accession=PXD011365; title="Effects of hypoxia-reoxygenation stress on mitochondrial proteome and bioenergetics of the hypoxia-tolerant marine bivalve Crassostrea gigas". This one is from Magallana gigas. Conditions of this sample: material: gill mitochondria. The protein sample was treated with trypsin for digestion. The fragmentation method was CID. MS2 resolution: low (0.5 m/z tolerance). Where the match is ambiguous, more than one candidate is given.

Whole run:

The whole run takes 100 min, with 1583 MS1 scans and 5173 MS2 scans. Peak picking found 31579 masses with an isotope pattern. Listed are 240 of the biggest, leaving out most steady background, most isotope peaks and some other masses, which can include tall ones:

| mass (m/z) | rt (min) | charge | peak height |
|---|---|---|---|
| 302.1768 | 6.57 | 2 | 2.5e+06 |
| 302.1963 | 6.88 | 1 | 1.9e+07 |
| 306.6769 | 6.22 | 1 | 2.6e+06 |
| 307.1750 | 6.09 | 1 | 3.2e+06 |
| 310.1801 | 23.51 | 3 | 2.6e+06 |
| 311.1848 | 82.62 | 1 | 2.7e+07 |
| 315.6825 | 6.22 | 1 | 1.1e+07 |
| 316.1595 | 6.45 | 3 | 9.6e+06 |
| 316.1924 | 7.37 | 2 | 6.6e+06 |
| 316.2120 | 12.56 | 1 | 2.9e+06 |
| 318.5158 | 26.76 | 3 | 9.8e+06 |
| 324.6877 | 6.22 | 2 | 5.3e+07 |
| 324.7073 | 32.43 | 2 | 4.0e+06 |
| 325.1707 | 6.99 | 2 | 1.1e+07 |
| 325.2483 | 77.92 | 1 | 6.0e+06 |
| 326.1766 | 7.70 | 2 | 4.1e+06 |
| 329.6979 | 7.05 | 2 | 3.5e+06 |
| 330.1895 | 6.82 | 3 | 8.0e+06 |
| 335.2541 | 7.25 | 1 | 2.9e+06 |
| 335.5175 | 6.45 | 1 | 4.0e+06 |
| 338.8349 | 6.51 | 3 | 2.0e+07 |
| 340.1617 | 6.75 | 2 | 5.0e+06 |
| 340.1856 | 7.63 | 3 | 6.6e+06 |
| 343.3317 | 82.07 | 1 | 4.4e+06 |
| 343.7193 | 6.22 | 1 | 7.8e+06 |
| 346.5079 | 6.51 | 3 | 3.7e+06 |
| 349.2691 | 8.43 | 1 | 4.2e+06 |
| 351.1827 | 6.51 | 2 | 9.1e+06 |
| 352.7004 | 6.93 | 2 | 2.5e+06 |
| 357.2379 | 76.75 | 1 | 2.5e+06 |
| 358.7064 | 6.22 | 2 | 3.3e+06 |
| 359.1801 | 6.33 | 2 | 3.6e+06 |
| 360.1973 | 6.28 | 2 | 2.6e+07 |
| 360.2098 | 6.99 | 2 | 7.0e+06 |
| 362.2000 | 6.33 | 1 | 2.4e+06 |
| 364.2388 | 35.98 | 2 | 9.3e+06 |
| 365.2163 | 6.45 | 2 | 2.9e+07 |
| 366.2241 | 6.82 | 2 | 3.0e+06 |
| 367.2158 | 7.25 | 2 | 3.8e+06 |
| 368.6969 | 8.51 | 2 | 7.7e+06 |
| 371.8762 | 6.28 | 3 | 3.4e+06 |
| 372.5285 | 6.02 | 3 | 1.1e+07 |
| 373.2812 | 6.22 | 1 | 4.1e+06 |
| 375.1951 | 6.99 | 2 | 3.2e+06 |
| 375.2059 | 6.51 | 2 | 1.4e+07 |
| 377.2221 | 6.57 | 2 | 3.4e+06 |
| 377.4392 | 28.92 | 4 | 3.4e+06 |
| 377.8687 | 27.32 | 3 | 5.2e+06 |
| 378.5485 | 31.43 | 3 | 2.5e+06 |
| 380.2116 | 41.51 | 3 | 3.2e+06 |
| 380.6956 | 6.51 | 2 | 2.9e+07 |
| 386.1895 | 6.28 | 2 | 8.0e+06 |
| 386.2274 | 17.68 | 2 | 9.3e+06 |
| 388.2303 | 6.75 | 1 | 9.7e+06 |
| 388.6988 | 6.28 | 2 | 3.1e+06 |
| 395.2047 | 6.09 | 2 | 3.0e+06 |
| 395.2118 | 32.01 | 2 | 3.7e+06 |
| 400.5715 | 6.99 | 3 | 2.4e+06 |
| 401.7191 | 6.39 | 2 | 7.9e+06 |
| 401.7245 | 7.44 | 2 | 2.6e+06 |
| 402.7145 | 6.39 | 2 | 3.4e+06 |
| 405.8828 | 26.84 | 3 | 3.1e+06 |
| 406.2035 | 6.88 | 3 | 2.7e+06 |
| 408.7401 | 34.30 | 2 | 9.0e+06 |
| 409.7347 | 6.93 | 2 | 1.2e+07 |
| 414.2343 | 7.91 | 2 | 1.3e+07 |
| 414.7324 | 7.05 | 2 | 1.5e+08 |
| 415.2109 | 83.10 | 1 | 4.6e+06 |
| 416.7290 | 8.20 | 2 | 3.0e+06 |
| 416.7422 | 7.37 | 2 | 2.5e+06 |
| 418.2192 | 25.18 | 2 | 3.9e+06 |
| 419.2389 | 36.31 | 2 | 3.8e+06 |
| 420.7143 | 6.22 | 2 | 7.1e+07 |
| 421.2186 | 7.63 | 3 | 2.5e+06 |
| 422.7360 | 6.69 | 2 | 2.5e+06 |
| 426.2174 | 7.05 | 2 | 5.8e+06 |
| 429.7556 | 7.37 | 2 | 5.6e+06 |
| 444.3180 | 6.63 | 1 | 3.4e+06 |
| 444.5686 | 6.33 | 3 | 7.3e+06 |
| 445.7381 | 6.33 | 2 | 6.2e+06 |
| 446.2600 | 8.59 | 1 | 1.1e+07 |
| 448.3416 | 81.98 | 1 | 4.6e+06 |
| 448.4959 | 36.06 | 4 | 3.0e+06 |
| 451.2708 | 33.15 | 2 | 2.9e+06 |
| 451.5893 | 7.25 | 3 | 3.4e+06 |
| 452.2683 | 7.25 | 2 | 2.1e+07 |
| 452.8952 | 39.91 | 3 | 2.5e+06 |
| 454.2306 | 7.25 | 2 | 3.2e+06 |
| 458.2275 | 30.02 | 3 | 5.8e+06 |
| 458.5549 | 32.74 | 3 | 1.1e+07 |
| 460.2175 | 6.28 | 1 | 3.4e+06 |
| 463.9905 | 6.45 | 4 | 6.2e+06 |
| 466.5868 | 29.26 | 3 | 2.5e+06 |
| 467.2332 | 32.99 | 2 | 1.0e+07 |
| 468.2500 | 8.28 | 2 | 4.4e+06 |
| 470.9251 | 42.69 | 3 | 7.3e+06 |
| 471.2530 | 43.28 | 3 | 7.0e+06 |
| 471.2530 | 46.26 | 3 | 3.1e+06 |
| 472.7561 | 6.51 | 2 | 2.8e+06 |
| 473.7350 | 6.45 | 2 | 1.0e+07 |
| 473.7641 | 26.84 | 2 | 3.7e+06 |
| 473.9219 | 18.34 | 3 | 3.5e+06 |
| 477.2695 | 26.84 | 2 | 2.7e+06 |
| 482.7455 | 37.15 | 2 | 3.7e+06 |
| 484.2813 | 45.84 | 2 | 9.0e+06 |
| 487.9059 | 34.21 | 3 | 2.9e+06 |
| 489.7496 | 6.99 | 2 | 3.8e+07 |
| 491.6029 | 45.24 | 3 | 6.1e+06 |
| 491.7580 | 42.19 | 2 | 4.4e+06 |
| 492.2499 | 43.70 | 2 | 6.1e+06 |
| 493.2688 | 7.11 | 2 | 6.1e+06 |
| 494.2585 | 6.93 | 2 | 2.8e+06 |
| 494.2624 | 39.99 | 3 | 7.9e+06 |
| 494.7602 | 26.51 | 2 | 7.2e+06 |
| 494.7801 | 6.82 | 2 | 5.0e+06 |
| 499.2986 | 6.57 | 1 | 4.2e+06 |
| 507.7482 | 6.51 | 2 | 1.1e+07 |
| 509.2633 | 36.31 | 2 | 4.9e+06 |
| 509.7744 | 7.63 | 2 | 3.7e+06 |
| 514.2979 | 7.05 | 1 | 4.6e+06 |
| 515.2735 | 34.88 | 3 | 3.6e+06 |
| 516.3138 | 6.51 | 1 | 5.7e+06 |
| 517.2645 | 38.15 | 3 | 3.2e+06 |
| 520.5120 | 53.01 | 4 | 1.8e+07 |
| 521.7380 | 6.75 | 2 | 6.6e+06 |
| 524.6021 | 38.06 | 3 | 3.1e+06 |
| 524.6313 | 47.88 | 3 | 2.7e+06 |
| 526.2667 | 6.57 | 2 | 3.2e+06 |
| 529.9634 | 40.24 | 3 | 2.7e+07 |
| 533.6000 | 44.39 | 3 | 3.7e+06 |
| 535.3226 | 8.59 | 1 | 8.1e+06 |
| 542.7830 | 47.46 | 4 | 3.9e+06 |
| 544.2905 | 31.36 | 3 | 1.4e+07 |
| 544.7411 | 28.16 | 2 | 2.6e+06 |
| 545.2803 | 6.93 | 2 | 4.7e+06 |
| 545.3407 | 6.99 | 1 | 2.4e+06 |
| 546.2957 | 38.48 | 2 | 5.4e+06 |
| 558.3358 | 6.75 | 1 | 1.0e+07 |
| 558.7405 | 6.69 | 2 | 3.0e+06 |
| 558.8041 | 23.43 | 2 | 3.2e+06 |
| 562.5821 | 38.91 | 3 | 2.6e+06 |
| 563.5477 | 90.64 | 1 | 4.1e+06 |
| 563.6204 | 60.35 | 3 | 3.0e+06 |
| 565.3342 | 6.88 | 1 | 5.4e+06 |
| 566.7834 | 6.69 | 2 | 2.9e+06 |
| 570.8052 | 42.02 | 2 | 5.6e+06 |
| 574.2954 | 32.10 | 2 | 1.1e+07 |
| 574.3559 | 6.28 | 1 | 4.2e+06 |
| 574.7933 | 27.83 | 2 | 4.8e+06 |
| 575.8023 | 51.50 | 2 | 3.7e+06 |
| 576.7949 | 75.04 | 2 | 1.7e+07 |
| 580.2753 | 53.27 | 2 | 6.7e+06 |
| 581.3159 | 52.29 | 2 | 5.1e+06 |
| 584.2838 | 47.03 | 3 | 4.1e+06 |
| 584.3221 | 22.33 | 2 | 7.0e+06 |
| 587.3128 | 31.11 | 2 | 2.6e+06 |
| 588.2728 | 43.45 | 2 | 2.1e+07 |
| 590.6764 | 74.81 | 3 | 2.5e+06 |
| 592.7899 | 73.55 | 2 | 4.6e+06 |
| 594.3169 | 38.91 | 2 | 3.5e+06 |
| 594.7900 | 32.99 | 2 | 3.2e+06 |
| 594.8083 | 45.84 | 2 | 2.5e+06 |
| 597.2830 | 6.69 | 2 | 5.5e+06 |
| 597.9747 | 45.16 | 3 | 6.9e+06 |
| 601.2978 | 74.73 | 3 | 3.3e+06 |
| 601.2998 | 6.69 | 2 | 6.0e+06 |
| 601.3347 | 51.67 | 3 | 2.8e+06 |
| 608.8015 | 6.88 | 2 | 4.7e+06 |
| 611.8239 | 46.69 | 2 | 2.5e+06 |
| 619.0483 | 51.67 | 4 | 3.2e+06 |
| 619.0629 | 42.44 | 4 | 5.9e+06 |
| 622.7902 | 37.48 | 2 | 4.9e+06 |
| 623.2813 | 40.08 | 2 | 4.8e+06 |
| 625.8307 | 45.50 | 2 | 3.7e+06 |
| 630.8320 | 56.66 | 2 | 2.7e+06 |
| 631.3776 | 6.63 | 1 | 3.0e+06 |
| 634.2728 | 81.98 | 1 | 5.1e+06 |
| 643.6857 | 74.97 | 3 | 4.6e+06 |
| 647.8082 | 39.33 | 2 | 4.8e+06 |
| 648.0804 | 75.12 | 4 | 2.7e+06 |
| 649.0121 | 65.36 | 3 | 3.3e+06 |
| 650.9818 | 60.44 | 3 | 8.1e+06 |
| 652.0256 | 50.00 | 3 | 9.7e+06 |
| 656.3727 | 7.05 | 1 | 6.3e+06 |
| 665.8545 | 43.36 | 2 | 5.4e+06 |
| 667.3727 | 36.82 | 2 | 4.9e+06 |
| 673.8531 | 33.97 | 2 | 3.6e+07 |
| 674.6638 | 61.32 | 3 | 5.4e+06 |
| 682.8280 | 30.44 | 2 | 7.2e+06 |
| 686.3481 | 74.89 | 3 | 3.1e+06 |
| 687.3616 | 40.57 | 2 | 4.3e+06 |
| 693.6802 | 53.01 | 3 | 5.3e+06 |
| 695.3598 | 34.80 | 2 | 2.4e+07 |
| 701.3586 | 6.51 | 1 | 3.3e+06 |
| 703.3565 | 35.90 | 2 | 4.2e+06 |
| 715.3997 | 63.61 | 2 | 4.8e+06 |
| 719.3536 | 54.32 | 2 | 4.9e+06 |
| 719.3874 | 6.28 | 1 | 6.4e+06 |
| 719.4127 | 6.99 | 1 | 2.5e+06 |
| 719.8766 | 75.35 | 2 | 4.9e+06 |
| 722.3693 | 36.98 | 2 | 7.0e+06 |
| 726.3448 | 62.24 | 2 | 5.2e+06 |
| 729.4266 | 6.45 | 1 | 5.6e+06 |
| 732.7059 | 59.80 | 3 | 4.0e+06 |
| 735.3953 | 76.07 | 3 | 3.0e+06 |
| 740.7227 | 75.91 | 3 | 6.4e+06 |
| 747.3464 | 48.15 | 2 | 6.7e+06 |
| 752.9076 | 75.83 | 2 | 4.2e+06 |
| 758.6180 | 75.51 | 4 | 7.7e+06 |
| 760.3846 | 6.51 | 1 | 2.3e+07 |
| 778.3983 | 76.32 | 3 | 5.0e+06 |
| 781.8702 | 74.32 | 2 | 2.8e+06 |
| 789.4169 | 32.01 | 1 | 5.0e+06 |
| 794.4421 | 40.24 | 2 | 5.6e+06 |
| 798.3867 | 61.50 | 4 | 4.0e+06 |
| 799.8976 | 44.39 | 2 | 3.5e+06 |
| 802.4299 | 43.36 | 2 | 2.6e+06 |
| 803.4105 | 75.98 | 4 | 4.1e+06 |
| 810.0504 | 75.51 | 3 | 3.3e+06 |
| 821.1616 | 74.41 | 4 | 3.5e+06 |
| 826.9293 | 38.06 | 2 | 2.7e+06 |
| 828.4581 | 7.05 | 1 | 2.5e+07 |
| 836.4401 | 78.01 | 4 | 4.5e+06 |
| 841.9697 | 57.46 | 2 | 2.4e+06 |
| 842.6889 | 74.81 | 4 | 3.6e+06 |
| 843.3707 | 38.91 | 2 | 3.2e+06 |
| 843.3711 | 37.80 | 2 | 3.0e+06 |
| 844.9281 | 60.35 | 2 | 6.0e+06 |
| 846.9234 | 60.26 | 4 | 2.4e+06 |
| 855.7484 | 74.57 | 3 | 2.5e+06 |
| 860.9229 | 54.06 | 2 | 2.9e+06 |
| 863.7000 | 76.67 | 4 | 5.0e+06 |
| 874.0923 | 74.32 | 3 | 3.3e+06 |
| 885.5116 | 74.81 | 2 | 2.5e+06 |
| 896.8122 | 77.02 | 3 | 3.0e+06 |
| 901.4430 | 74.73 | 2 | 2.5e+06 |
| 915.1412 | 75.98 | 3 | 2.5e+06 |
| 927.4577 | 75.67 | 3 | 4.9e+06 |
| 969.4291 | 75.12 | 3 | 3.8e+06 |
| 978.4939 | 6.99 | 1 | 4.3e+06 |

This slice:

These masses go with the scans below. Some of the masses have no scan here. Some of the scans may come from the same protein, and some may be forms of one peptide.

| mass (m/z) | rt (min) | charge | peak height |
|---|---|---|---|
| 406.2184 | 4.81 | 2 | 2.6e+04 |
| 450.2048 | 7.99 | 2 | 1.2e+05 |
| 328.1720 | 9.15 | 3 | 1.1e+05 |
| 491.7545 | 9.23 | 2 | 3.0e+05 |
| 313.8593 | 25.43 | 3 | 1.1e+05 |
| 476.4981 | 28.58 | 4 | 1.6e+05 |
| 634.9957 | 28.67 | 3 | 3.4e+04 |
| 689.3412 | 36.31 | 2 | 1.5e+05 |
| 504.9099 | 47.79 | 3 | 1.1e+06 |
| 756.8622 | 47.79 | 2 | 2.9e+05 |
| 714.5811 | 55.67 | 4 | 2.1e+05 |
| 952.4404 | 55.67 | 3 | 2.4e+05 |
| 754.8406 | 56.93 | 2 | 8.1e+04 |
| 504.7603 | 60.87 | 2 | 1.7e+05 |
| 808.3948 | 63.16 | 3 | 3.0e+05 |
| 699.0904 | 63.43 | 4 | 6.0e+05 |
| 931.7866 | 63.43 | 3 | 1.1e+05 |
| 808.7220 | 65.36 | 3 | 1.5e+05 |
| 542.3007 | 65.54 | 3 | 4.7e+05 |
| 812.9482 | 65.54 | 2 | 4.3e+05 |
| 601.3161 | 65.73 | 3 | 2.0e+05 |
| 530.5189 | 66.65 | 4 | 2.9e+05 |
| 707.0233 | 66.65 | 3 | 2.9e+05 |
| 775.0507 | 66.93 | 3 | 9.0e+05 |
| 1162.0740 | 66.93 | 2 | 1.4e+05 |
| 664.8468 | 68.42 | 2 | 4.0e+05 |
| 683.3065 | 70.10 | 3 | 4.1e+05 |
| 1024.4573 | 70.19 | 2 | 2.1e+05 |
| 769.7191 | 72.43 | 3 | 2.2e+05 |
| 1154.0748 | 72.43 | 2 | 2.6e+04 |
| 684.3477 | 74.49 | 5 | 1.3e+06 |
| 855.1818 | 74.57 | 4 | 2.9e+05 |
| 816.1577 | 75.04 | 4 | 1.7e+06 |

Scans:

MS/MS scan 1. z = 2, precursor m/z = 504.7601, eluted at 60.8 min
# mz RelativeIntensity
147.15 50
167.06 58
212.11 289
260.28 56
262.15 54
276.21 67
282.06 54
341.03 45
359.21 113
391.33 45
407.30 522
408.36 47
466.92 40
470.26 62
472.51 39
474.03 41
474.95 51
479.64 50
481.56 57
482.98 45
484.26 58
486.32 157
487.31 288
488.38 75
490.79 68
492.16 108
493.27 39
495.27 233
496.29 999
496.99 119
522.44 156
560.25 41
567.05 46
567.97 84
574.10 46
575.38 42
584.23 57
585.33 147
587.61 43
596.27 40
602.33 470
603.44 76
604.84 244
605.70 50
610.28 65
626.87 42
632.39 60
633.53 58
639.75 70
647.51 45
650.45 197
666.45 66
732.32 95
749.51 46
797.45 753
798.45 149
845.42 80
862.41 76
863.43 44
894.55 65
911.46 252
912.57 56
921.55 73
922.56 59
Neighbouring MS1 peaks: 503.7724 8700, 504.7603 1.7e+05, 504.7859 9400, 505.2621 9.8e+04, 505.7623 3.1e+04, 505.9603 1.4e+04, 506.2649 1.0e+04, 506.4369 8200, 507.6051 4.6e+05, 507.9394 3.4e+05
Peaks accounted for: 147.15 y1 +K | 260.28 y2 +L | 407.30 y3 +F | 522.44 y4 +D | 650.45 y5 +Q | 797.45 y6 +F | 911.46 y7 +N | 212.11 b2 +PN | 359.21 b3 +F | 487.31 b4 +Q | 602.33 b5 +D | 749.51 b6 +F | 862.41 b7 +L | 632.39 y5-H2O | 894.55 y7-NH3 | 470.26 b4-NH3 | 584.23 b5-H2O | 585.33 b5-NH3 | 732.32 b6-NH3 | 845.42 b7-NH3 | 408.36 y3 iso1 | 488.38 b4 iso1 | 603.44 b5 iso1 | 798.45 y6 iso1 | 863.43 b7 iso1 | 912.57 y7 iso1
Candidate: PNFQDFLK
Chance of being right: 99%
Protein: NAD(P)H oxidase (H2O2-forming) (A0A8W8MSM9, Magallana gigas)

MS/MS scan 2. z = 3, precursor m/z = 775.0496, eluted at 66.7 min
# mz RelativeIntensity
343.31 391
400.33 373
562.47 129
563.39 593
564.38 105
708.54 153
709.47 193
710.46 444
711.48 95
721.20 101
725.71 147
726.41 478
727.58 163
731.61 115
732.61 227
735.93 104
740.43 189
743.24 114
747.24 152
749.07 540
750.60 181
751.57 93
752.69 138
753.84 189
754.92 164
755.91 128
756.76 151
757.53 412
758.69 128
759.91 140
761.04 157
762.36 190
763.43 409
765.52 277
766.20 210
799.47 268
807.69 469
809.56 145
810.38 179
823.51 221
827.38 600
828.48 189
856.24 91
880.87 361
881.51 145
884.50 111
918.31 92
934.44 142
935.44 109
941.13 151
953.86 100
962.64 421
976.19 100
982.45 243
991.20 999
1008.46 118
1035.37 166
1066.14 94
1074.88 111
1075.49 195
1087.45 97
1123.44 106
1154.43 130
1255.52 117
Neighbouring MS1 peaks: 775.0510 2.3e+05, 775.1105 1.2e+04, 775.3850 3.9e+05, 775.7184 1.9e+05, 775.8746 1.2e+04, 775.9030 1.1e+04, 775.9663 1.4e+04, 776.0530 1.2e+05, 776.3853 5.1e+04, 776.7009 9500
Peaks accounted for: 343.31 y3 +PAR | 400.33 y4 +G | 563.39 y5 +Y | 710.46 y6 +M[+15.9949] | 823.51 y7 +L | 1008.46 y9 +GQ | 562.47 y10^2 +D | 749.07 y13^2 +PYL | 856.24 y15^2 +IT | 726.41 b6 | 827.38 b7 +T | 807.69 b14^2 | 880.87 b15^2 +M[+15.9949] | 962.64 b16^2 +Y | 991.20 b17^2 +G | 709.47 b6-NH3 | 1066.14 b19-H2O^2 | 799.47 y14^2 or a7 | 564.38 y5 iso1 | 711.48 y6 iso1 | 727.58 b6 iso1 | 828.48 b7 iso1
Candidate: QQLNEITPYLDGQLM[+15.9949]YGPAR
Chance of being right: 99%
Protein: NAD(P)H oxidase (H2O2-forming) (A0A8W8MSM9, Magallana gigas)

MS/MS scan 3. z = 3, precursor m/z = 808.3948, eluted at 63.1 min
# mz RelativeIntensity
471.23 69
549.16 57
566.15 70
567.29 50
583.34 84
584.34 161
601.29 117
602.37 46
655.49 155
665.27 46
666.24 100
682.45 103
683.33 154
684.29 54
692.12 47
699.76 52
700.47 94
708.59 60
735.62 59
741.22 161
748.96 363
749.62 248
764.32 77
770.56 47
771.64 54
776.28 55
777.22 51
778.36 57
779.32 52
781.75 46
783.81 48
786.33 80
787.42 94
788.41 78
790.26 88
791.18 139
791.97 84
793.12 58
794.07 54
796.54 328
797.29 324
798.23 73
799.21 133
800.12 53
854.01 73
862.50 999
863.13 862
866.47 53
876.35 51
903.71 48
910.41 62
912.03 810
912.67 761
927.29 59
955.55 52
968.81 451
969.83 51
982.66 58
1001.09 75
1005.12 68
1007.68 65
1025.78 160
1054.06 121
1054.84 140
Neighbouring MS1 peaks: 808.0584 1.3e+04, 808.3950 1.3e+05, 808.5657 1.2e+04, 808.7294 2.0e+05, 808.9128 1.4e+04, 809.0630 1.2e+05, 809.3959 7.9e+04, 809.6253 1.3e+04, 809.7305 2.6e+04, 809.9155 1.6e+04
Peaks accounted for: 655.49 y5 | 770.56 y6 +D | 692.12 y12^2 | 748.96 y13^2 +N | 862.50 y15^2 +NI | 912.03 y16^2 +V | 968.81 y17^2 +L | 1025.78 y18^2 +N | 1054.06 y19^2 +G | 601.29 b6 | 700.47 b7 +V | 583.34 b6-H2O | 584.34 b6-NH3 | 682.45 b7-H2O | 796.54 b8-H2O or y14-H2O^2 | 602.37 b6 iso1
Candidate: DSNGNLVNINNADIQADPFVHR
Chance of being right: 90%
Protein: NAD(P)H oxidase (H2O2-forming) (A0A8W8MSM9, Magallana gigas)

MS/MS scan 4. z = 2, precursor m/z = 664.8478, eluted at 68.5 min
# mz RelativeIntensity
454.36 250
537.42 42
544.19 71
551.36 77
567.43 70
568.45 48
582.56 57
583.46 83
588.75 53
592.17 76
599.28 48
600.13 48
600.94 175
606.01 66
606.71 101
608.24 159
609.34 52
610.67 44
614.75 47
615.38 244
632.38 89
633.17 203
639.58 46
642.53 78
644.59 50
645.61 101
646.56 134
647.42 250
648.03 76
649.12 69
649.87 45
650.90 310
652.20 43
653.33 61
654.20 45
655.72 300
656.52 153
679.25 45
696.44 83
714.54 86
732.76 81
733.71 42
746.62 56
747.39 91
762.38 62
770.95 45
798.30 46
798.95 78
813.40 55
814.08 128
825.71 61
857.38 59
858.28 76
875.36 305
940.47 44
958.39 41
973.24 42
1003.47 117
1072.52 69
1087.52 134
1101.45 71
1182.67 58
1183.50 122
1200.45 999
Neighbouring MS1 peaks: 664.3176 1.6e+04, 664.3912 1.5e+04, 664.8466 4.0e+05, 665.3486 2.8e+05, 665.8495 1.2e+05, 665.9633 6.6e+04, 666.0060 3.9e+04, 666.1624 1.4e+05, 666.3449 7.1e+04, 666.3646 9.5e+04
Peaks accounted for: no ion series assigned
Candidate: unknown

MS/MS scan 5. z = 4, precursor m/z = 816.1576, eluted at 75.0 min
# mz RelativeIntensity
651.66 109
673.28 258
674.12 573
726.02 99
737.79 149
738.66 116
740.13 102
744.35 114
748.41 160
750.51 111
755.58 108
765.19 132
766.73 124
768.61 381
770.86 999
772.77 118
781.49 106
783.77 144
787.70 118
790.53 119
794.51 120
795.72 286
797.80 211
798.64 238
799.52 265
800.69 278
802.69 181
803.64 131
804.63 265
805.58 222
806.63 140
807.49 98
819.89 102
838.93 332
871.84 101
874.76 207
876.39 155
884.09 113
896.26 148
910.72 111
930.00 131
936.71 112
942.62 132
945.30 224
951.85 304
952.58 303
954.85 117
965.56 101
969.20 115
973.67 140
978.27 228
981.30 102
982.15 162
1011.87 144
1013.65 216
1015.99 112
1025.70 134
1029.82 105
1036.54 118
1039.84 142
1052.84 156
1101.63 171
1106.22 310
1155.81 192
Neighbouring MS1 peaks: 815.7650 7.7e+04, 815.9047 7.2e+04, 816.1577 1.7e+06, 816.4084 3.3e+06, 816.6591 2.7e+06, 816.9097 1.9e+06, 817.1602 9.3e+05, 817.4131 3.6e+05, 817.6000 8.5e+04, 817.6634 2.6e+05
Peaks accounted for: 748.41 y6 | 952.58 y8 +FG | 768.61 y14^2 | 1101.63 b11 | 799.52 b15^2 | 978.27 b18^2 +EDL | 1013.65 b19^2 +A | 1106.22 b21^2 +GQ | 1155.81 b22^2 +V | 770.86 b22^3 | 838.93 b24^3 +FG | 951.85 b27^3 +PLE
Candidate: GLASTLGEKEDHIM[+15.9949]VEDLAGQVFGPLEFSR
Chance of being right: 90%
Protein: NAD(P)H oxidase (H2O2-forming) (A0A8W8MSM9, Magallana gigas)

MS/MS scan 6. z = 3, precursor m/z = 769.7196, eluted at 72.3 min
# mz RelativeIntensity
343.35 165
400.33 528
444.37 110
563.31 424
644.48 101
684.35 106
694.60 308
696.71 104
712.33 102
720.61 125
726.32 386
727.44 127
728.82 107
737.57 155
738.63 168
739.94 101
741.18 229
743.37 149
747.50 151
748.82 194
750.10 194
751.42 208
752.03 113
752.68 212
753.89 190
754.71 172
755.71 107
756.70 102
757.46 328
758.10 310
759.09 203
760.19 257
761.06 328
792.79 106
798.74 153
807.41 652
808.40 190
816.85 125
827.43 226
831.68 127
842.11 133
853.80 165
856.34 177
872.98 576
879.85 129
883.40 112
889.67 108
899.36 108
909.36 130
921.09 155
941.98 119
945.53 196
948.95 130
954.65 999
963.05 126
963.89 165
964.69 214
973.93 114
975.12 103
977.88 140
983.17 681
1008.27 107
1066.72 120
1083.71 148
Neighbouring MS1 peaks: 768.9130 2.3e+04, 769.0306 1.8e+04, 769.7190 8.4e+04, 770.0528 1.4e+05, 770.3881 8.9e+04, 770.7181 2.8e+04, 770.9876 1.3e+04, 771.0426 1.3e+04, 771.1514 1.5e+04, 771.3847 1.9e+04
Compared with scan 2, this peptide measures about 15.99 Da lighter. Shared peaks include scan 2's b6, b7, y3, y4 and y5. Shifted by that mass, divided by the ion's charge: scan 2's b15^2 to 872.98, b16^2 to 954.65, b17^2 to 983.17, y7 to 807.41.
Peaks accounted for: 343.35 y3 +PAR | 400.33 y4 +G | 563.31 y5 +Y | 807.41 y7 +LM | 726.32 b6 | 827.43 b7 +T | 872.98 b15^2 | 954.65 b16^2 +Y | 983.17 b17^2 +G | 727.44 b6 iso1 | 808.40 y7 iso1
Candidate: QQLNEITPYLDGQLMYGPAR
Chance of being right: 90%
Protein: NAD(P)H oxidase (H2O2-forming) (A0A8W8MSM9, Magallana gigas)

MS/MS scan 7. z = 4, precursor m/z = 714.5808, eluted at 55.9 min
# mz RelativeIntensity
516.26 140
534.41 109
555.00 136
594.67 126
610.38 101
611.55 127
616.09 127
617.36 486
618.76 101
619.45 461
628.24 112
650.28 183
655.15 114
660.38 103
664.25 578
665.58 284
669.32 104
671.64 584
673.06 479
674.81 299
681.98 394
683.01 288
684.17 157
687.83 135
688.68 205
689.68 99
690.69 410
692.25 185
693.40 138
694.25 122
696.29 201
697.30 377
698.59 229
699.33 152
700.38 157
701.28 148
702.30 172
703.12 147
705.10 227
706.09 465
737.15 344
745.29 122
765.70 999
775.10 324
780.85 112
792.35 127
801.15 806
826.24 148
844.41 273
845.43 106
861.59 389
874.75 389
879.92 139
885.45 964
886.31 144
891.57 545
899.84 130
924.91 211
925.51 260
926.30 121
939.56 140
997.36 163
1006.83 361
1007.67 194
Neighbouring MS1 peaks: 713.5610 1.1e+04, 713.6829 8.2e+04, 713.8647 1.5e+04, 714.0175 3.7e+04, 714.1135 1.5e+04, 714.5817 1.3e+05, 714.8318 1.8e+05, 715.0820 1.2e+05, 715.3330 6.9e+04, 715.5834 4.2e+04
Peaks accounted for: 619.45 y5 | 673.06 y11^2 | 765.70 y13^2 +GQ | 801.15 y14^2 +A | 874.75 y15^2 +M[+15.9949] | 924.91 y16^2 +T | 1006.83 y17^2 +Y | 671.64 y17^3 | 516.26 b5 | 745.29 b8 +GDG | 844.41 b9 +V | 664.25 b13^2 | 692.25 b14^2 +G | 891.57 b17^2 +QNR | 845.43 b9 iso1
Candidate: SPPAYGDGVYTM[+15.9949]AGQNRPNPFDISER
Chance of being right: 99%
Protein: NAD(P)H oxidase (H2O2-forming) (A0A8W8MSM9, Magallana gigas)

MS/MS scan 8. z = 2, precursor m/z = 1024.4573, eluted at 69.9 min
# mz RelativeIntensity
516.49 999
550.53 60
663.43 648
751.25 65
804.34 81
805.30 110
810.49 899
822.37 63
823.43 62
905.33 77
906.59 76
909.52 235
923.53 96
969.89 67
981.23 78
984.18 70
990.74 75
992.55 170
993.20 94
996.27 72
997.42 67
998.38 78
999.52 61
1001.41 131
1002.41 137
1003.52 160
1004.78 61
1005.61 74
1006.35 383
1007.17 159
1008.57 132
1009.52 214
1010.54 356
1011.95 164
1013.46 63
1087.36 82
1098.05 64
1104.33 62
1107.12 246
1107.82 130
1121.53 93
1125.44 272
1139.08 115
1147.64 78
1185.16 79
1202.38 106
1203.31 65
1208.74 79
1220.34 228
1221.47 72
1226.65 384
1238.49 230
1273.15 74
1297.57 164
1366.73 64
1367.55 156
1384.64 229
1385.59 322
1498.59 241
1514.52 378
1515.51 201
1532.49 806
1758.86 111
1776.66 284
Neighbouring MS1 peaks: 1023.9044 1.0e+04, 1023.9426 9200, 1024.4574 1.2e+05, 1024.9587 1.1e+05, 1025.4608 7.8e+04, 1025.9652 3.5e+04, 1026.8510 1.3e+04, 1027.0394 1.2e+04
Peaks accounted for: 516.49 y4 | 663.43 y5 +M[+15.9949] | 810.49 y6 +F | 909.52 y7 +V | 1010.54 y8 +T | 1125.44 y9 +D | 1226.65 y10 +T | 1297.57 y11 +A | 1384.64 y12 +S | 1498.59 y13 +N | 751.25 b7 | 822.37 b8 +A | 1238.49 b12 | 1385.59 b13 +F | 1532.49 b14 +M[+15.9949] | 1776.66 b16 +PF | 992.55 y8-H2O | 1208.74 y10-H2O | 1366.73 y12-H2O | 804.34 b8-H2O | 805.30 b8-NH3 | 905.33 b9-H2O | 1121.53 b11-H2O | 1220.34 b12-H2O | 1514.52 b14-H2O | 1758.86 b16-H2O | 923.53 y16^2 or b9 | 1367.55 b13-H2O or y12-NH3 | 1515.51 b14-H2O iso1
Candidate: DSEAFNSATDTVFM[+15.9949]PFPR
Chance of being right: 99%
Protein: NAD(P)H oxidase (H2O2-forming) (A0A8W8MSM9, Magallana gigas)

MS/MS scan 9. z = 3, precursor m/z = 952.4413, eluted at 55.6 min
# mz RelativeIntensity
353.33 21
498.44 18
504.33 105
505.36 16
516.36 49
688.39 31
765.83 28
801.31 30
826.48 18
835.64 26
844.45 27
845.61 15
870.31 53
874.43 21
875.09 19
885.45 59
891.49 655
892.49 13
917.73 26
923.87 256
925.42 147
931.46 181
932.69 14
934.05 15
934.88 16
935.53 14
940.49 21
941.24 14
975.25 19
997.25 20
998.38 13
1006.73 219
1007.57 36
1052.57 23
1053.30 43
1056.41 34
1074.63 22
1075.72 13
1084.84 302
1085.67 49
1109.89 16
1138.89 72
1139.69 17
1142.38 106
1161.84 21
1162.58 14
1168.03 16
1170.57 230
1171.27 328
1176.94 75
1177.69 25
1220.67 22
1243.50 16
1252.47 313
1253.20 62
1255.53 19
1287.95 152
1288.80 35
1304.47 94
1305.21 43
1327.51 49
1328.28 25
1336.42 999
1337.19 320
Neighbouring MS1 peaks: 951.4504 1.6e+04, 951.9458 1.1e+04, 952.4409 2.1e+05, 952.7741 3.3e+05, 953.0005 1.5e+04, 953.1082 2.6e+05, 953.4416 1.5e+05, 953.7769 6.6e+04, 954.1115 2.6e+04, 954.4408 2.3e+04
Same neutral mass as scan 7, at another charge and at about the same time. Recurring here: that scan's b5, b9, b17^2, y15^2 and y17^2.
Peaks accounted for: 504.33 y4 | 1074.63 y9 | 874.43 y15^2 | 925.42 y16^2 +T | 1006.73 y17^2 +Y | 1084.84 y19^2 +GV | 1142.38 y20^2 +D | 1170.57 y21^2 +G | 1252.47 y22^2 +Y | 1287.95 y23^2 +A | 1336.42 y24^2 +P | 923.87 y25^3 +P | 353.33 b4 | 516.36 b5 +Y | 688.39 b7 +GD | 844.45 b9 +GV | 891.49 b17^2 | 505.36 y4 iso1 | 845.61 b9 iso1 | 1075.72 y9 iso1
Candidate: SPPAYGDGVYTM[+15.9949]AGQNRPNPFDISER
Chance of being right: 99%
Protein: NAD(P)H oxidase (H2O2-forming) (A0A8W8MSM9, Magallana gigas)

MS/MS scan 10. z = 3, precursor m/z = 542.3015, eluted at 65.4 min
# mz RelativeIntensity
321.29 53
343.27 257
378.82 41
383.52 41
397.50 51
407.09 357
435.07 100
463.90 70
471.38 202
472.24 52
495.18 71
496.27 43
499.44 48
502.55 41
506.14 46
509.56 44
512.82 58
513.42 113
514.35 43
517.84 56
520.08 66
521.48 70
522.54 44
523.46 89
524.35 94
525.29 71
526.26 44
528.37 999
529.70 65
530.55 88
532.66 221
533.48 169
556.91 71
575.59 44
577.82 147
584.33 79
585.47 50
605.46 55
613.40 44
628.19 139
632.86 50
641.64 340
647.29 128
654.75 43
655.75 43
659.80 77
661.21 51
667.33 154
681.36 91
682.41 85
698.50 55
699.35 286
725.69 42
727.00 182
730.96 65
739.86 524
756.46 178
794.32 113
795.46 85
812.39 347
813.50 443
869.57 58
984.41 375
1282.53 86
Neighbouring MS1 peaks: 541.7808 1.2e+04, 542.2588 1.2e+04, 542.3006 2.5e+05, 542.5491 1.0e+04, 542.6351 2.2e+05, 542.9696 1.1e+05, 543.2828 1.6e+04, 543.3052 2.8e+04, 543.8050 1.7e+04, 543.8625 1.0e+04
Peaks accounted for: 343.27 y3 +PVK | 471.38 y4 +Q | 528.37 y5 +G | 321.29 y6^2 +I | 756.46 y7 +D | 378.82 y7^2 | 813.50 y8 +G | 463.90 y9^2 +I | 499.44 y10^2 +A | 556.91 y11^2 +D | 613.40 y12^2 +L | 727.00 y14^2 +LN | 513.42 b5 | 628.19 b6 +D | 699.35 b7 +A | 812.39 b8 +I | 869.57 b9 +G | 435.07 b9^2 | 984.41 b10 +D | 577.82 b12^2 +IG | 1282.53 b13 +Q | 739.86 b15^2 +PV | 730.96 b15-H2O^2 | 407.09 b8^2 or y8^2 | 641.64 y6 or b13^2 | 681.36 b7-H2O or b14-H2O^2 | 472.24 y4 iso1 | 514.35 b5 iso1
Candidate: ATLNLDAIGDIGQPVK
Chance of being right: 99%
Protein: NAD(P)H oxidase (H2O2-forming) (A0A8W8MSM9, Magallana gigas)

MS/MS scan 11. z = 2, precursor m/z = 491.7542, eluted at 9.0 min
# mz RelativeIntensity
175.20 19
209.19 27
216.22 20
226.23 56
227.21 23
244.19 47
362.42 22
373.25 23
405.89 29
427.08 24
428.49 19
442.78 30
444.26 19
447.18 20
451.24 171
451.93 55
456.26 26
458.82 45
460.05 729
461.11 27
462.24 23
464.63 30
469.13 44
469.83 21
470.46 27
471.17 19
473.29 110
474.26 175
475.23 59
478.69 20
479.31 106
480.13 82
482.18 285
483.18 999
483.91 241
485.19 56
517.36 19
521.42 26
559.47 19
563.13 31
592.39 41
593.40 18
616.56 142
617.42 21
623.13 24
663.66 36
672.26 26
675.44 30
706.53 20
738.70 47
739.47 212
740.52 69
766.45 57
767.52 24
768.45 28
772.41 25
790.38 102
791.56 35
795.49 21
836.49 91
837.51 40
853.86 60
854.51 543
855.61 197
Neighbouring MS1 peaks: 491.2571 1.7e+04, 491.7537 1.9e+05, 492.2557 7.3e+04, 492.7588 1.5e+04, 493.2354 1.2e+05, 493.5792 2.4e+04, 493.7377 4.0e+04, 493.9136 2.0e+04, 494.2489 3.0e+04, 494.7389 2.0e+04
Peaks accounted for: 521.42 y4 | 592.39 y5 +A | 739.47 y6 +F | 854.51 y7 +D | 244.19 b2 +KD | 836.49 b7 | 226.23 b2-H2O | 373.25 b3-H2O | 444.26 b4-H2O | 216.22 a2 | 483.18 precursor-H2O^2 | 593.40 y5 iso1 | 740.52 y6 iso1 | 855.61 y7 iso1
Candidate: KDFANM[+15.9949]IK
Chance of being right: 99%
Protein: NAD(P)H oxidase (H2O2-forming) (A0A8W8MSM9, Magallana gigas)

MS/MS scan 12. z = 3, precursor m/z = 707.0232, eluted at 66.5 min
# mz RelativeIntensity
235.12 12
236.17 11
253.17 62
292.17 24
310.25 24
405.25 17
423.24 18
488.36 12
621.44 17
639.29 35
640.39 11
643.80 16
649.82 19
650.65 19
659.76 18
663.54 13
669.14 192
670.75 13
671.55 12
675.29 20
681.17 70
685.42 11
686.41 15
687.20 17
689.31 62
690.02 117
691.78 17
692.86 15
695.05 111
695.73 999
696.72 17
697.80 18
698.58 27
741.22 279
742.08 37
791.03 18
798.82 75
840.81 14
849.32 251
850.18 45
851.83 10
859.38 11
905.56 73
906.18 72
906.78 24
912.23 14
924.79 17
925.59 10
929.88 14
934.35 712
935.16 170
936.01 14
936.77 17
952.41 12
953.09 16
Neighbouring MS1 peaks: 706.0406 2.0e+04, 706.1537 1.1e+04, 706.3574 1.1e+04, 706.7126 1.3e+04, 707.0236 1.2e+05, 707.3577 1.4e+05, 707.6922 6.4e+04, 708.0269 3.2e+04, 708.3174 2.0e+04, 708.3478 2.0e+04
Peaks accounted for: 741.22 y12^2 | 798.82 y13^2 +D | 849.32 y14^2 +T | 905.56 y15^2 +L | 934.35 y16^2 +G | 669.14 y17^3 +H | 253.17 b2 +DH | 310.25 b3 +G | 639.29 b6 +LTD | 292.17 b3-H2O | 640.39 b6 iso1
Candidate: DHGLTDYQTIRETFGLPR
Chance of being right: 99%
Protein: NAD(P)H oxidase (H2O2-forming) (A0A8W8MSM9, Magallana gigas)

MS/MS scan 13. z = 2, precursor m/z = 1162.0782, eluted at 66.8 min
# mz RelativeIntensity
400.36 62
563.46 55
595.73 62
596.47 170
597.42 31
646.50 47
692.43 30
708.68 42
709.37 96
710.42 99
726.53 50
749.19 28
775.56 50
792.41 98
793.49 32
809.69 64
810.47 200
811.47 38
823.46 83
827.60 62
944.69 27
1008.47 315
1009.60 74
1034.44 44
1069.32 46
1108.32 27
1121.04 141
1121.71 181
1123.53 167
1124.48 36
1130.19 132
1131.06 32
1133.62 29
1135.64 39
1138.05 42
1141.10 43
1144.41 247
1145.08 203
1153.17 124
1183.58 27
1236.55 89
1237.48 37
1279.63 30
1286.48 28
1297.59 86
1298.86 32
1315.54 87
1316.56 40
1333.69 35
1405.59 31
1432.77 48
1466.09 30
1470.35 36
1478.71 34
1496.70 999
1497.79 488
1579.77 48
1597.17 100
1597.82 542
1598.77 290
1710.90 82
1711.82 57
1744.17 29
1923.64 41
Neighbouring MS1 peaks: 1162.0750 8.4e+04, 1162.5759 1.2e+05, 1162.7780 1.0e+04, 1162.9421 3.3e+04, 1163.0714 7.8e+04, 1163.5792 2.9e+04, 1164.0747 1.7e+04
Same neutral mass as scan 2, in a different charge state and at about the same time. The peaks in common include scan 2's b6, y4, y5, y6, y7 and y9.
Peaks accounted for: 400.36 y4 | 563.46 y5 +Y | 710.42 y6 +M[+15.9949] | 823.46 y7 +L | 1008.47 y9 +GQ | 1123.53 y10 +D | 1236.55 y11 +L | 1496.70 y13 +PY | 1597.82 y14 +T | 1710.90 y15 +I | 726.53 b6 | 1315.54 b11 | 692.43 y6-H2O | 1478.71 y13-H2O | 1579.77 y14-H2O | 709.37 b6-NH3 | 810.47 b7-NH3 | 1183.58 b10-NH3 | 1297.59 b11-H2O | 1153.17 precursor-H2O^2 | 811.47 b7-NH3 iso1 | 1009.60 y9 iso1 | 1124.48 y10 iso1 | 1237.48 y11 iso1 | 1316.56 b11 iso1 | 1497.79 y13 iso1 | 1598.77 y14 iso1 | 1711.82 y15 iso1
Candidate: QQLNEITPYLDGQLM[+15.9949]YGPAR
Chance of being right: 90%
Protein: NAD(P)H oxidase (H2O2-forming) (A0A8W8MSM9, Magallana gigas)

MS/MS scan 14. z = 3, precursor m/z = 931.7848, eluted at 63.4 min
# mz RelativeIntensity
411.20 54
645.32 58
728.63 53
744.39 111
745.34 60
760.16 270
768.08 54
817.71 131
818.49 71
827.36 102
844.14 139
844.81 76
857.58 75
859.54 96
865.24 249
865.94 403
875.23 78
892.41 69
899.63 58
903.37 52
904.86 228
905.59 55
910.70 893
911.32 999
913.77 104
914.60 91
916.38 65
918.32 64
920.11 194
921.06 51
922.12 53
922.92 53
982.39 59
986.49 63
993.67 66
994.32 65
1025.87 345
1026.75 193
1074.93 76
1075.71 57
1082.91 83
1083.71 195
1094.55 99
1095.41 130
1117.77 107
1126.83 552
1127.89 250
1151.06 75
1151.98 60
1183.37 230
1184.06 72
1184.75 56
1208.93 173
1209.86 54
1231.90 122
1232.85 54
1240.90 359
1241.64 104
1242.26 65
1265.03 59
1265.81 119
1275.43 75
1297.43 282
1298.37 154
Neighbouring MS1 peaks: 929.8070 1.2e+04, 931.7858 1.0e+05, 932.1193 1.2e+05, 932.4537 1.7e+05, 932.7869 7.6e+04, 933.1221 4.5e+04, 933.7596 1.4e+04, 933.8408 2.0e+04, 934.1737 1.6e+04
Peaks accounted for: 645.32 y5 | 857.58 y7 +LV | 986.49 y8 +E | 760.16 y12^2 | 817.71 y13^2 +D | 1082.91 y18^2 | 1126.83 y19^2 +S | 1183.37 y20^2 +L | 1240.90 y21^2 +D | 1297.43 y22^2 +L | 865.24 y22^3 | 1275.43 b12 | 904.86 b16^2 | 865.94 y14-H2O^2 | 411.20 b4-H2O | 744.39 y6 or b7 | 1025.87 y17^2 or b18^2
Candidate: SLLDLSDSTLDDKKM[+15.9949]EELVTSM[+15.9949]YK
Chance of being right: 99%
Protein: NAD(P)H oxidase (H2O2-forming) (A0A8W8MSM9, Magallana gigas)

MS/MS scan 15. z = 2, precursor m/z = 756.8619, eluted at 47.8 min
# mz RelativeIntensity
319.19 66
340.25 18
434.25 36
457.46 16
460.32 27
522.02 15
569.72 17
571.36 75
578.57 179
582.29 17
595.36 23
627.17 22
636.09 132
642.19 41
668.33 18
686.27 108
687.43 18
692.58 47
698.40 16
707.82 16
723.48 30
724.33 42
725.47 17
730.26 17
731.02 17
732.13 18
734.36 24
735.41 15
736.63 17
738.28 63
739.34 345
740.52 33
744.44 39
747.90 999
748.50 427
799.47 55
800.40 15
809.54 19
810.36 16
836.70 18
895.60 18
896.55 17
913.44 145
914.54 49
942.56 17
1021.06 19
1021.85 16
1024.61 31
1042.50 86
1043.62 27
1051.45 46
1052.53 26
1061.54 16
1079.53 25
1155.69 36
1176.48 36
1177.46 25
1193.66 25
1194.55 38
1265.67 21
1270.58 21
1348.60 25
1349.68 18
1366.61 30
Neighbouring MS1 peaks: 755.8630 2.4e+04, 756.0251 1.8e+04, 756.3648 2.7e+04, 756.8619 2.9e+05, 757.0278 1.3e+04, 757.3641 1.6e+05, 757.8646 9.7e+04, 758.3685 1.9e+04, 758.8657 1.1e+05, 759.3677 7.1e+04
Peaks accounted for: 319.19 y3 +TAK | 434.25 y4 +D | 571.36 y5 +H | 686.27 y6 +D | 913.44 y8 +NL | 1042.50 y9 +E | 1155.69 y10 +L | 578.57 y10^2 | 1270.58 y11 +D | 636.09 y11^2 | 692.58 y12^2 +L | 1079.53 b9 | 1194.55 b10 +D | 1366.61 b12 +TA | 1024.61 y9-H2O | 1176.48 b10-H2O | 1348.60 b12-H2O | 1051.45 a9 | 747.90 precursor-H2O^2 | 687.43 y6 iso1 | 1043.62 y9 iso1
Candidate: ELDLENLDHDTAK
Chance of being right: 99%
Protein: NAD(P)H oxidase (H2O2-forming) (A0A8W8MSM9, Magallana gigas)

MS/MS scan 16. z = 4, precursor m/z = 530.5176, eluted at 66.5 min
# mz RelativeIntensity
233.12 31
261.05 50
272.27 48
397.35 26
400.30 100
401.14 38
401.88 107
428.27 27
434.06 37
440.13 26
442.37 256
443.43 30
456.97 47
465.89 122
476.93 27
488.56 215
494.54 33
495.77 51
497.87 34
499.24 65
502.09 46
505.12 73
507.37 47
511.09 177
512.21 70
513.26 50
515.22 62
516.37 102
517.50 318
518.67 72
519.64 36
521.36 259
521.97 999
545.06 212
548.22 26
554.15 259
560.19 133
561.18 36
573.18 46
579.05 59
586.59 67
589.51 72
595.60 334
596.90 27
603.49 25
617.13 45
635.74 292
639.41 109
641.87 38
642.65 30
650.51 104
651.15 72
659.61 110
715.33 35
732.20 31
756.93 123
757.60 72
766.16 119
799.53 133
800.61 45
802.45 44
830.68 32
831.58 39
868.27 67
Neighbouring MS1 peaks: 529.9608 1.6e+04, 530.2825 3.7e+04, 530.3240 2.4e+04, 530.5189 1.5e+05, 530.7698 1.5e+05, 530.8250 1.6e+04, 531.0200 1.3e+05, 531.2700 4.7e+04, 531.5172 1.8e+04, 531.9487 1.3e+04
Peaks accounted for: 272.27 y2 +PR | 442.37 y4 +GL | 545.06 y9^2 | 595.60 y10^2 +T | 659.61 y11^2 +Q | 639.41 b6 | 401.88 b7^2 +Y | 465.89 b8^2 +Q | 516.37 b9^2 +T | 766.16 b13^2 | 511.09 b13^3 | 560.19 b14^3 +F | 756.93 b13-H2O^2 | 488.56 y8^2 or y12-H2O^3 | 650.51 y11-H2O^2 or b11^2 | 443.43 y4 iso1
Candidate: DHGLTDYQTIRETFGLPR
Chance of being right: 99%
Protein: NAD(P)H oxidase (H2O2-forming) (A0A8W8MSM9, Magallana gigas)

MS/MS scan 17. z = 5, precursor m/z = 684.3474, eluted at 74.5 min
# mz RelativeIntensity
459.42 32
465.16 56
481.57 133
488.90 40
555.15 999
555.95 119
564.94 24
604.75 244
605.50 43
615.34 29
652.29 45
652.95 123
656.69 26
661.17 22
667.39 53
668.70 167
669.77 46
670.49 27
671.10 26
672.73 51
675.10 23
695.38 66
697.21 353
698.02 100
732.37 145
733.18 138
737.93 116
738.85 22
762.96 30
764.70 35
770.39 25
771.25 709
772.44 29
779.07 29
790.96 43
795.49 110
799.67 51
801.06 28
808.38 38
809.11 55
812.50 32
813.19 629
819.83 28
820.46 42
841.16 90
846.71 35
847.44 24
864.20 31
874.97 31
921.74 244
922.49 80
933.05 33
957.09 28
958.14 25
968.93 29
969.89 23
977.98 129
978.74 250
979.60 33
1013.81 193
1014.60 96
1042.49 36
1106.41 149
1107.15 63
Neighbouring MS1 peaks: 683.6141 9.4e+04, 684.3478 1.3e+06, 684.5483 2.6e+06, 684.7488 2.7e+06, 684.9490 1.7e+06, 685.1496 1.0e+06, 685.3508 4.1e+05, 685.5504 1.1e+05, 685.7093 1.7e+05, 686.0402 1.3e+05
Against scan 5, the neutral mass is about 156.10 Da heavier. The peaks in common include that scan's b18^2, b19^2 and b21^2.
Peaks accounted for: 481.57 y8^2 | 555.15 y9^2 +F | 668.70 y11^2 +QV | 697.21 y12^2 +G | 921.74 b17^2 | 977.98 b18^2 +L | 1013.81 b19^2 +A | 1106.41 b21^2 +GQ | 737.93 b21^3
Candidate: GLASTLGEKEDHIM[+15.9949]VEDLAGQVFGPLEFSRR
Chance of being right: 90%
Protein: NAD(P)H oxidase (H2O2-forming) (A0A8W8MSM9, Magallana gigas)

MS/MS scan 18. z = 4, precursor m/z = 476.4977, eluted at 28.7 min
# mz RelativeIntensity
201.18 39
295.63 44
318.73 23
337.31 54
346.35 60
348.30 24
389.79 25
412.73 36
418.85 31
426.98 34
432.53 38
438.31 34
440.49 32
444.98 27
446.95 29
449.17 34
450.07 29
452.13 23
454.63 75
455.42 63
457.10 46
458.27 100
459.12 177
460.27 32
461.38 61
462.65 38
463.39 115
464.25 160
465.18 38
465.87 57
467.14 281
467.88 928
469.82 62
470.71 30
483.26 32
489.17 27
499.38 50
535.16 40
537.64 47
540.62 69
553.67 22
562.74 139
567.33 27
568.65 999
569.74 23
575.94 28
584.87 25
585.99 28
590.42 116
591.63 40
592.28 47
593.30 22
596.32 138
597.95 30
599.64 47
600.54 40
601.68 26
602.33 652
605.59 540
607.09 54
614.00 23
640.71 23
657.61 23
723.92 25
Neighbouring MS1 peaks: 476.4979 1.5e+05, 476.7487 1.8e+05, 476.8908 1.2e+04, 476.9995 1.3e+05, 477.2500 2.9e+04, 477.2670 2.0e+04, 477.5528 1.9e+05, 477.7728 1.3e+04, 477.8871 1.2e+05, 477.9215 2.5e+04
Peaks accounted for: 590.42 y5 | 459.12 y8^2 +PKT | 568.65 y14^3 | 602.33 y15^3 +T | 201.18 b2 +VT | 567.33 b5 +THQ
Candidate: VTTHQQEYPKTPFAQK
Chance of being right: 99%
Protein: NAD(P)H oxidase (H2O2-forming) (A0A8W8MSM9, Magallana gigas)

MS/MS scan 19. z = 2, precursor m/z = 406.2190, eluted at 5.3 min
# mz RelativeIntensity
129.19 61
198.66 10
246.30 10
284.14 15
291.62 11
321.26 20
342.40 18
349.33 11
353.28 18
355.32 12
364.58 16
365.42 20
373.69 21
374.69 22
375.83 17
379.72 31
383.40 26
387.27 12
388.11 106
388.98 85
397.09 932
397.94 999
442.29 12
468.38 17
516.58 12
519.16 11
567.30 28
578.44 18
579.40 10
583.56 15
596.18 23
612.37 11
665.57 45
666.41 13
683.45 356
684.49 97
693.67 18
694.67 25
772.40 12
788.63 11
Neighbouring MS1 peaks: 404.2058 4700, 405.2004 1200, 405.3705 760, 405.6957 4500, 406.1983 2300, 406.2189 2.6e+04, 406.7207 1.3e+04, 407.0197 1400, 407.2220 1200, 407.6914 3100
Peaks accounted for: 321.26 y3 +SSK | 683.45 y6 +SQF | 129.19 y1-H2O | 397.09 precursor-H2O^2 | 684.49 y6 iso1
Candidate: KSQFSSK
Chance of being right: 90%
Protein: NAD(P)H oxidase (H2O2-forming) (A0A8W8MSM9, Magallana gigas)

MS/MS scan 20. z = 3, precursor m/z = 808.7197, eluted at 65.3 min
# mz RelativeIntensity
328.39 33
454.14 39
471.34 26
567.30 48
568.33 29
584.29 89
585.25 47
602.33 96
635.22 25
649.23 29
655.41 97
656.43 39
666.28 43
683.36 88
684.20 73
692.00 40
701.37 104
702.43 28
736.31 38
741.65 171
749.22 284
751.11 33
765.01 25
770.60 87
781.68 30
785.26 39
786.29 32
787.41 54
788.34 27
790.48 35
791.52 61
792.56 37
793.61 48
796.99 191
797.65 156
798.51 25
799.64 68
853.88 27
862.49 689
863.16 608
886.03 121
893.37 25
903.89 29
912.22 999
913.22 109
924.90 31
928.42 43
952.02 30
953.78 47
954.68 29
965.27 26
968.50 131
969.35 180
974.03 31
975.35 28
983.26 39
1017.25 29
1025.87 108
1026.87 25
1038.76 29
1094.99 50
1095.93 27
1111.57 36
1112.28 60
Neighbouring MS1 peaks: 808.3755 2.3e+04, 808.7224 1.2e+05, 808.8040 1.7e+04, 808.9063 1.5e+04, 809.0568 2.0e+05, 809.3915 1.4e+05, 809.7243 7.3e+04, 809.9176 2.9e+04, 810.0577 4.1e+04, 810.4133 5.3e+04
Against scan 3, this peptide measures about 0.97 Da heavier. Recurring here: scan 3's y5, y12^2, y13^2, y15^2, y16^2, y17^2 and y18^2.
Peaks accounted for: 655.41 y5 | 692.00 y12^2 | 749.22 y13^2 +N | 862.49 y15^2 +NI | 912.22 y16^2 +V | 968.50 y17^2 +L | 1025.87 y18^2 +N | 1111.57 y20^2 +N[+0.9840]G | 741.65 y20^3 | 602.33 b6 | 701.37 b7 +V | 928.42 b9 +NI | 584.29 b6-H2O | 770.60 y21^3 or y6 | 656.43 y5 iso1 | 702.43 b7 iso1
Candidate: DSN[+0.9840]GNLVNINNADIQADPFVHR
Chance of being right: 70%
Could also be: DSNGN[+0.9840]LVNINNADIQADPFVHR, probability 25%
Localization is not certain.
Protein: NAD(P)H oxidase (H2O2-forming) (A0A8W8MSM9, Magallana gigas)

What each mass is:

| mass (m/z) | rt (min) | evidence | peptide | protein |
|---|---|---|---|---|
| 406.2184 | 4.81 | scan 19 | KSQFSSK | NAD(P)H oxidase (H2O2-forming) (A0A8W8MSM9) |
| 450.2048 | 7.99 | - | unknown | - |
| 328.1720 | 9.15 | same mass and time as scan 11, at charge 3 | KDFANM[+15.9949]IK | NAD(P)H oxidase (H2O2-forming) (A0A8W8MSM9) |
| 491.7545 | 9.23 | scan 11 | KDFANM[+15.9949]IK | NAD(P)H oxidase (H2O2-forming) (A0A8W8MSM9) |
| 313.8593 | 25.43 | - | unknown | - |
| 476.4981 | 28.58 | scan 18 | VTTHQQEYPKTPFAQK | NAD(P)H oxidase (H2O2-forming) (A0A8W8MSM9) |
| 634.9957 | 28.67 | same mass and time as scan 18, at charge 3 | VTTHQQEYPKTPFAQK | NAD(P)H oxidase (H2O2-forming) (A0A8W8MSM9) |
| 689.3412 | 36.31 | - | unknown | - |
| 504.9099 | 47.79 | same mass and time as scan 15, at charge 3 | ELDLENLDHDTAK | NAD(P)H oxidase (H2O2-forming) (A0A8W8MSM9) |
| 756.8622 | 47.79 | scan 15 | ELDLENLDHDTAK | NAD(P)H oxidase (H2O2-forming) (A0A8W8MSM9) |
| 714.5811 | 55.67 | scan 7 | SPPAYGDGVYTM[+15.9949]AGQNRPNPFDISER | NAD(P)H oxidase (H2O2-forming) (A0A8W8MSM9) |
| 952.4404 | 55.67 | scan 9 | SPPAYGDGVYTM[+15.9949]AGQNRPNPFDISER | NAD(P)H oxidase (H2O2-forming) (A0A8W8MSM9) |
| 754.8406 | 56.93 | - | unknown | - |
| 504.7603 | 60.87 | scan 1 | PNFQDFLK | NAD(P)H oxidase (H2O2-forming) (A0A8W8MSM9) |
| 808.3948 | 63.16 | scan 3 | DSNGNLVNINNADIQADPFVHR | NAD(P)H oxidase (H2O2-forming) (A0A8W8MSM9) |
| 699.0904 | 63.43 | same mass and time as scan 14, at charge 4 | SLLDLSDSTLDDKKM[+15.9949]EELVTSM[+15.9949]YK | NAD(P)H oxidase (H2O2-forming) (A0A8W8MSM9) |
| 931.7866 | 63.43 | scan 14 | SLLDLSDSTLDDKKM[+15.9949]EELVTSM[+15.9949]YK | NAD(P)H oxidase (H2O2-forming) (A0A8W8MSM9) |
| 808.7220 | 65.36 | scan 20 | DSN[+0.9840]GNLVNINNADIQADPFVHR (site uncertain) | NAD(P)H oxidase (H2O2-forming) (A0A8W8MSM9) |
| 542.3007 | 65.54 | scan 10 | ATLNLDAIGDIGQPVK | NAD(P)H oxidase (H2O2-forming) (A0A8W8MSM9) |
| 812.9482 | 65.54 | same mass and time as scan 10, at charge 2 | ATLNLDAIGDIGQPVK | NAD(P)H oxidase (H2O2-forming) (A0A8W8MSM9) |
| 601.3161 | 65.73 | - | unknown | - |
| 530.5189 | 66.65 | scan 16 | DHGLTDYQTIRETFGLPR | NAD(P)H oxidase (H2O2-forming) (A0A8W8MSM9) |
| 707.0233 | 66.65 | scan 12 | DHGLTDYQTIRETFGLPR | NAD(P)H oxidase (H2O2-forming) (A0A8W8MSM9) |
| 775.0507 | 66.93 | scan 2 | QQLNEITPYLDGQLM[+15.9949]YGPAR | NAD(P)H oxidase (H2O2-forming) (A0A8W8MSM9) |
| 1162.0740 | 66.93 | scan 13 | QQLNEITPYLDGQLM[+15.9949]YGPAR | NAD(P)H oxidase (H2O2-forming) (A0A8W8MSM9) |
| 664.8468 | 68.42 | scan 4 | unknown | - |
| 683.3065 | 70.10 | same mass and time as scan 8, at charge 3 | DSEAFNSATDTVFM[+15.9949]PFPR | NAD(P)H oxidase (H2O2-forming) (A0A8W8MSM9) |
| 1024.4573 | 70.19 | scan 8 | DSEAFNSATDTVFM[+15.9949]PFPR | NAD(P)H oxidase (H2O2-forming) (A0A8W8MSM9) |
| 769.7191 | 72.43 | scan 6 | QQLNEITPYLDGQLMYGPAR | NAD(P)H oxidase (H2O2-forming) (A0A8W8MSM9) |
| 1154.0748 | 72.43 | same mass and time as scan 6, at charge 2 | QQLNEITPYLDGQLMYGPAR | NAD(P)H oxidase (H2O2-forming) (A0A8W8MSM9) |
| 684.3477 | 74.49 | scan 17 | GLASTLGEKEDHIM[+15.9949]VEDLAGQVFGPLEFSRR | NAD(P)H oxidase (H2O2-forming) (A0A8W8MSM9) |
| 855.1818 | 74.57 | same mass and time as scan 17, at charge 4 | GLASTLGEKEDHIM[+15.9949]VEDLAGQVFGPLEFSRR | NAD(P)H oxidase (H2O2-forming) (A0A8W8MSM9) |
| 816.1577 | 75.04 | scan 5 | GLASTLGEKEDHIM[+15.9949]VEDLAGQVFGPLEFSR | NAD(P)H oxidase (H2O2-forming) (A0A8W8MSM9) |

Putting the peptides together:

- Scans 1, 2, 3, 5, 6, 7, 8, 9, 10, 11, 12, 13, 14, 15, 16, 17, 18, 19 and 20: 14 peptides of NAD(P)H oxidase (H2O2-forming) (A0A8W8MSM9, Magallana gigas). These scans cover residues 55-80, 137-154, 170-189, 444-474, 486-503, 618-639, 824-830, 886-898, 977-1008, 1039-1054, 1092-1107 and 1572-1579 of its 1627 residues.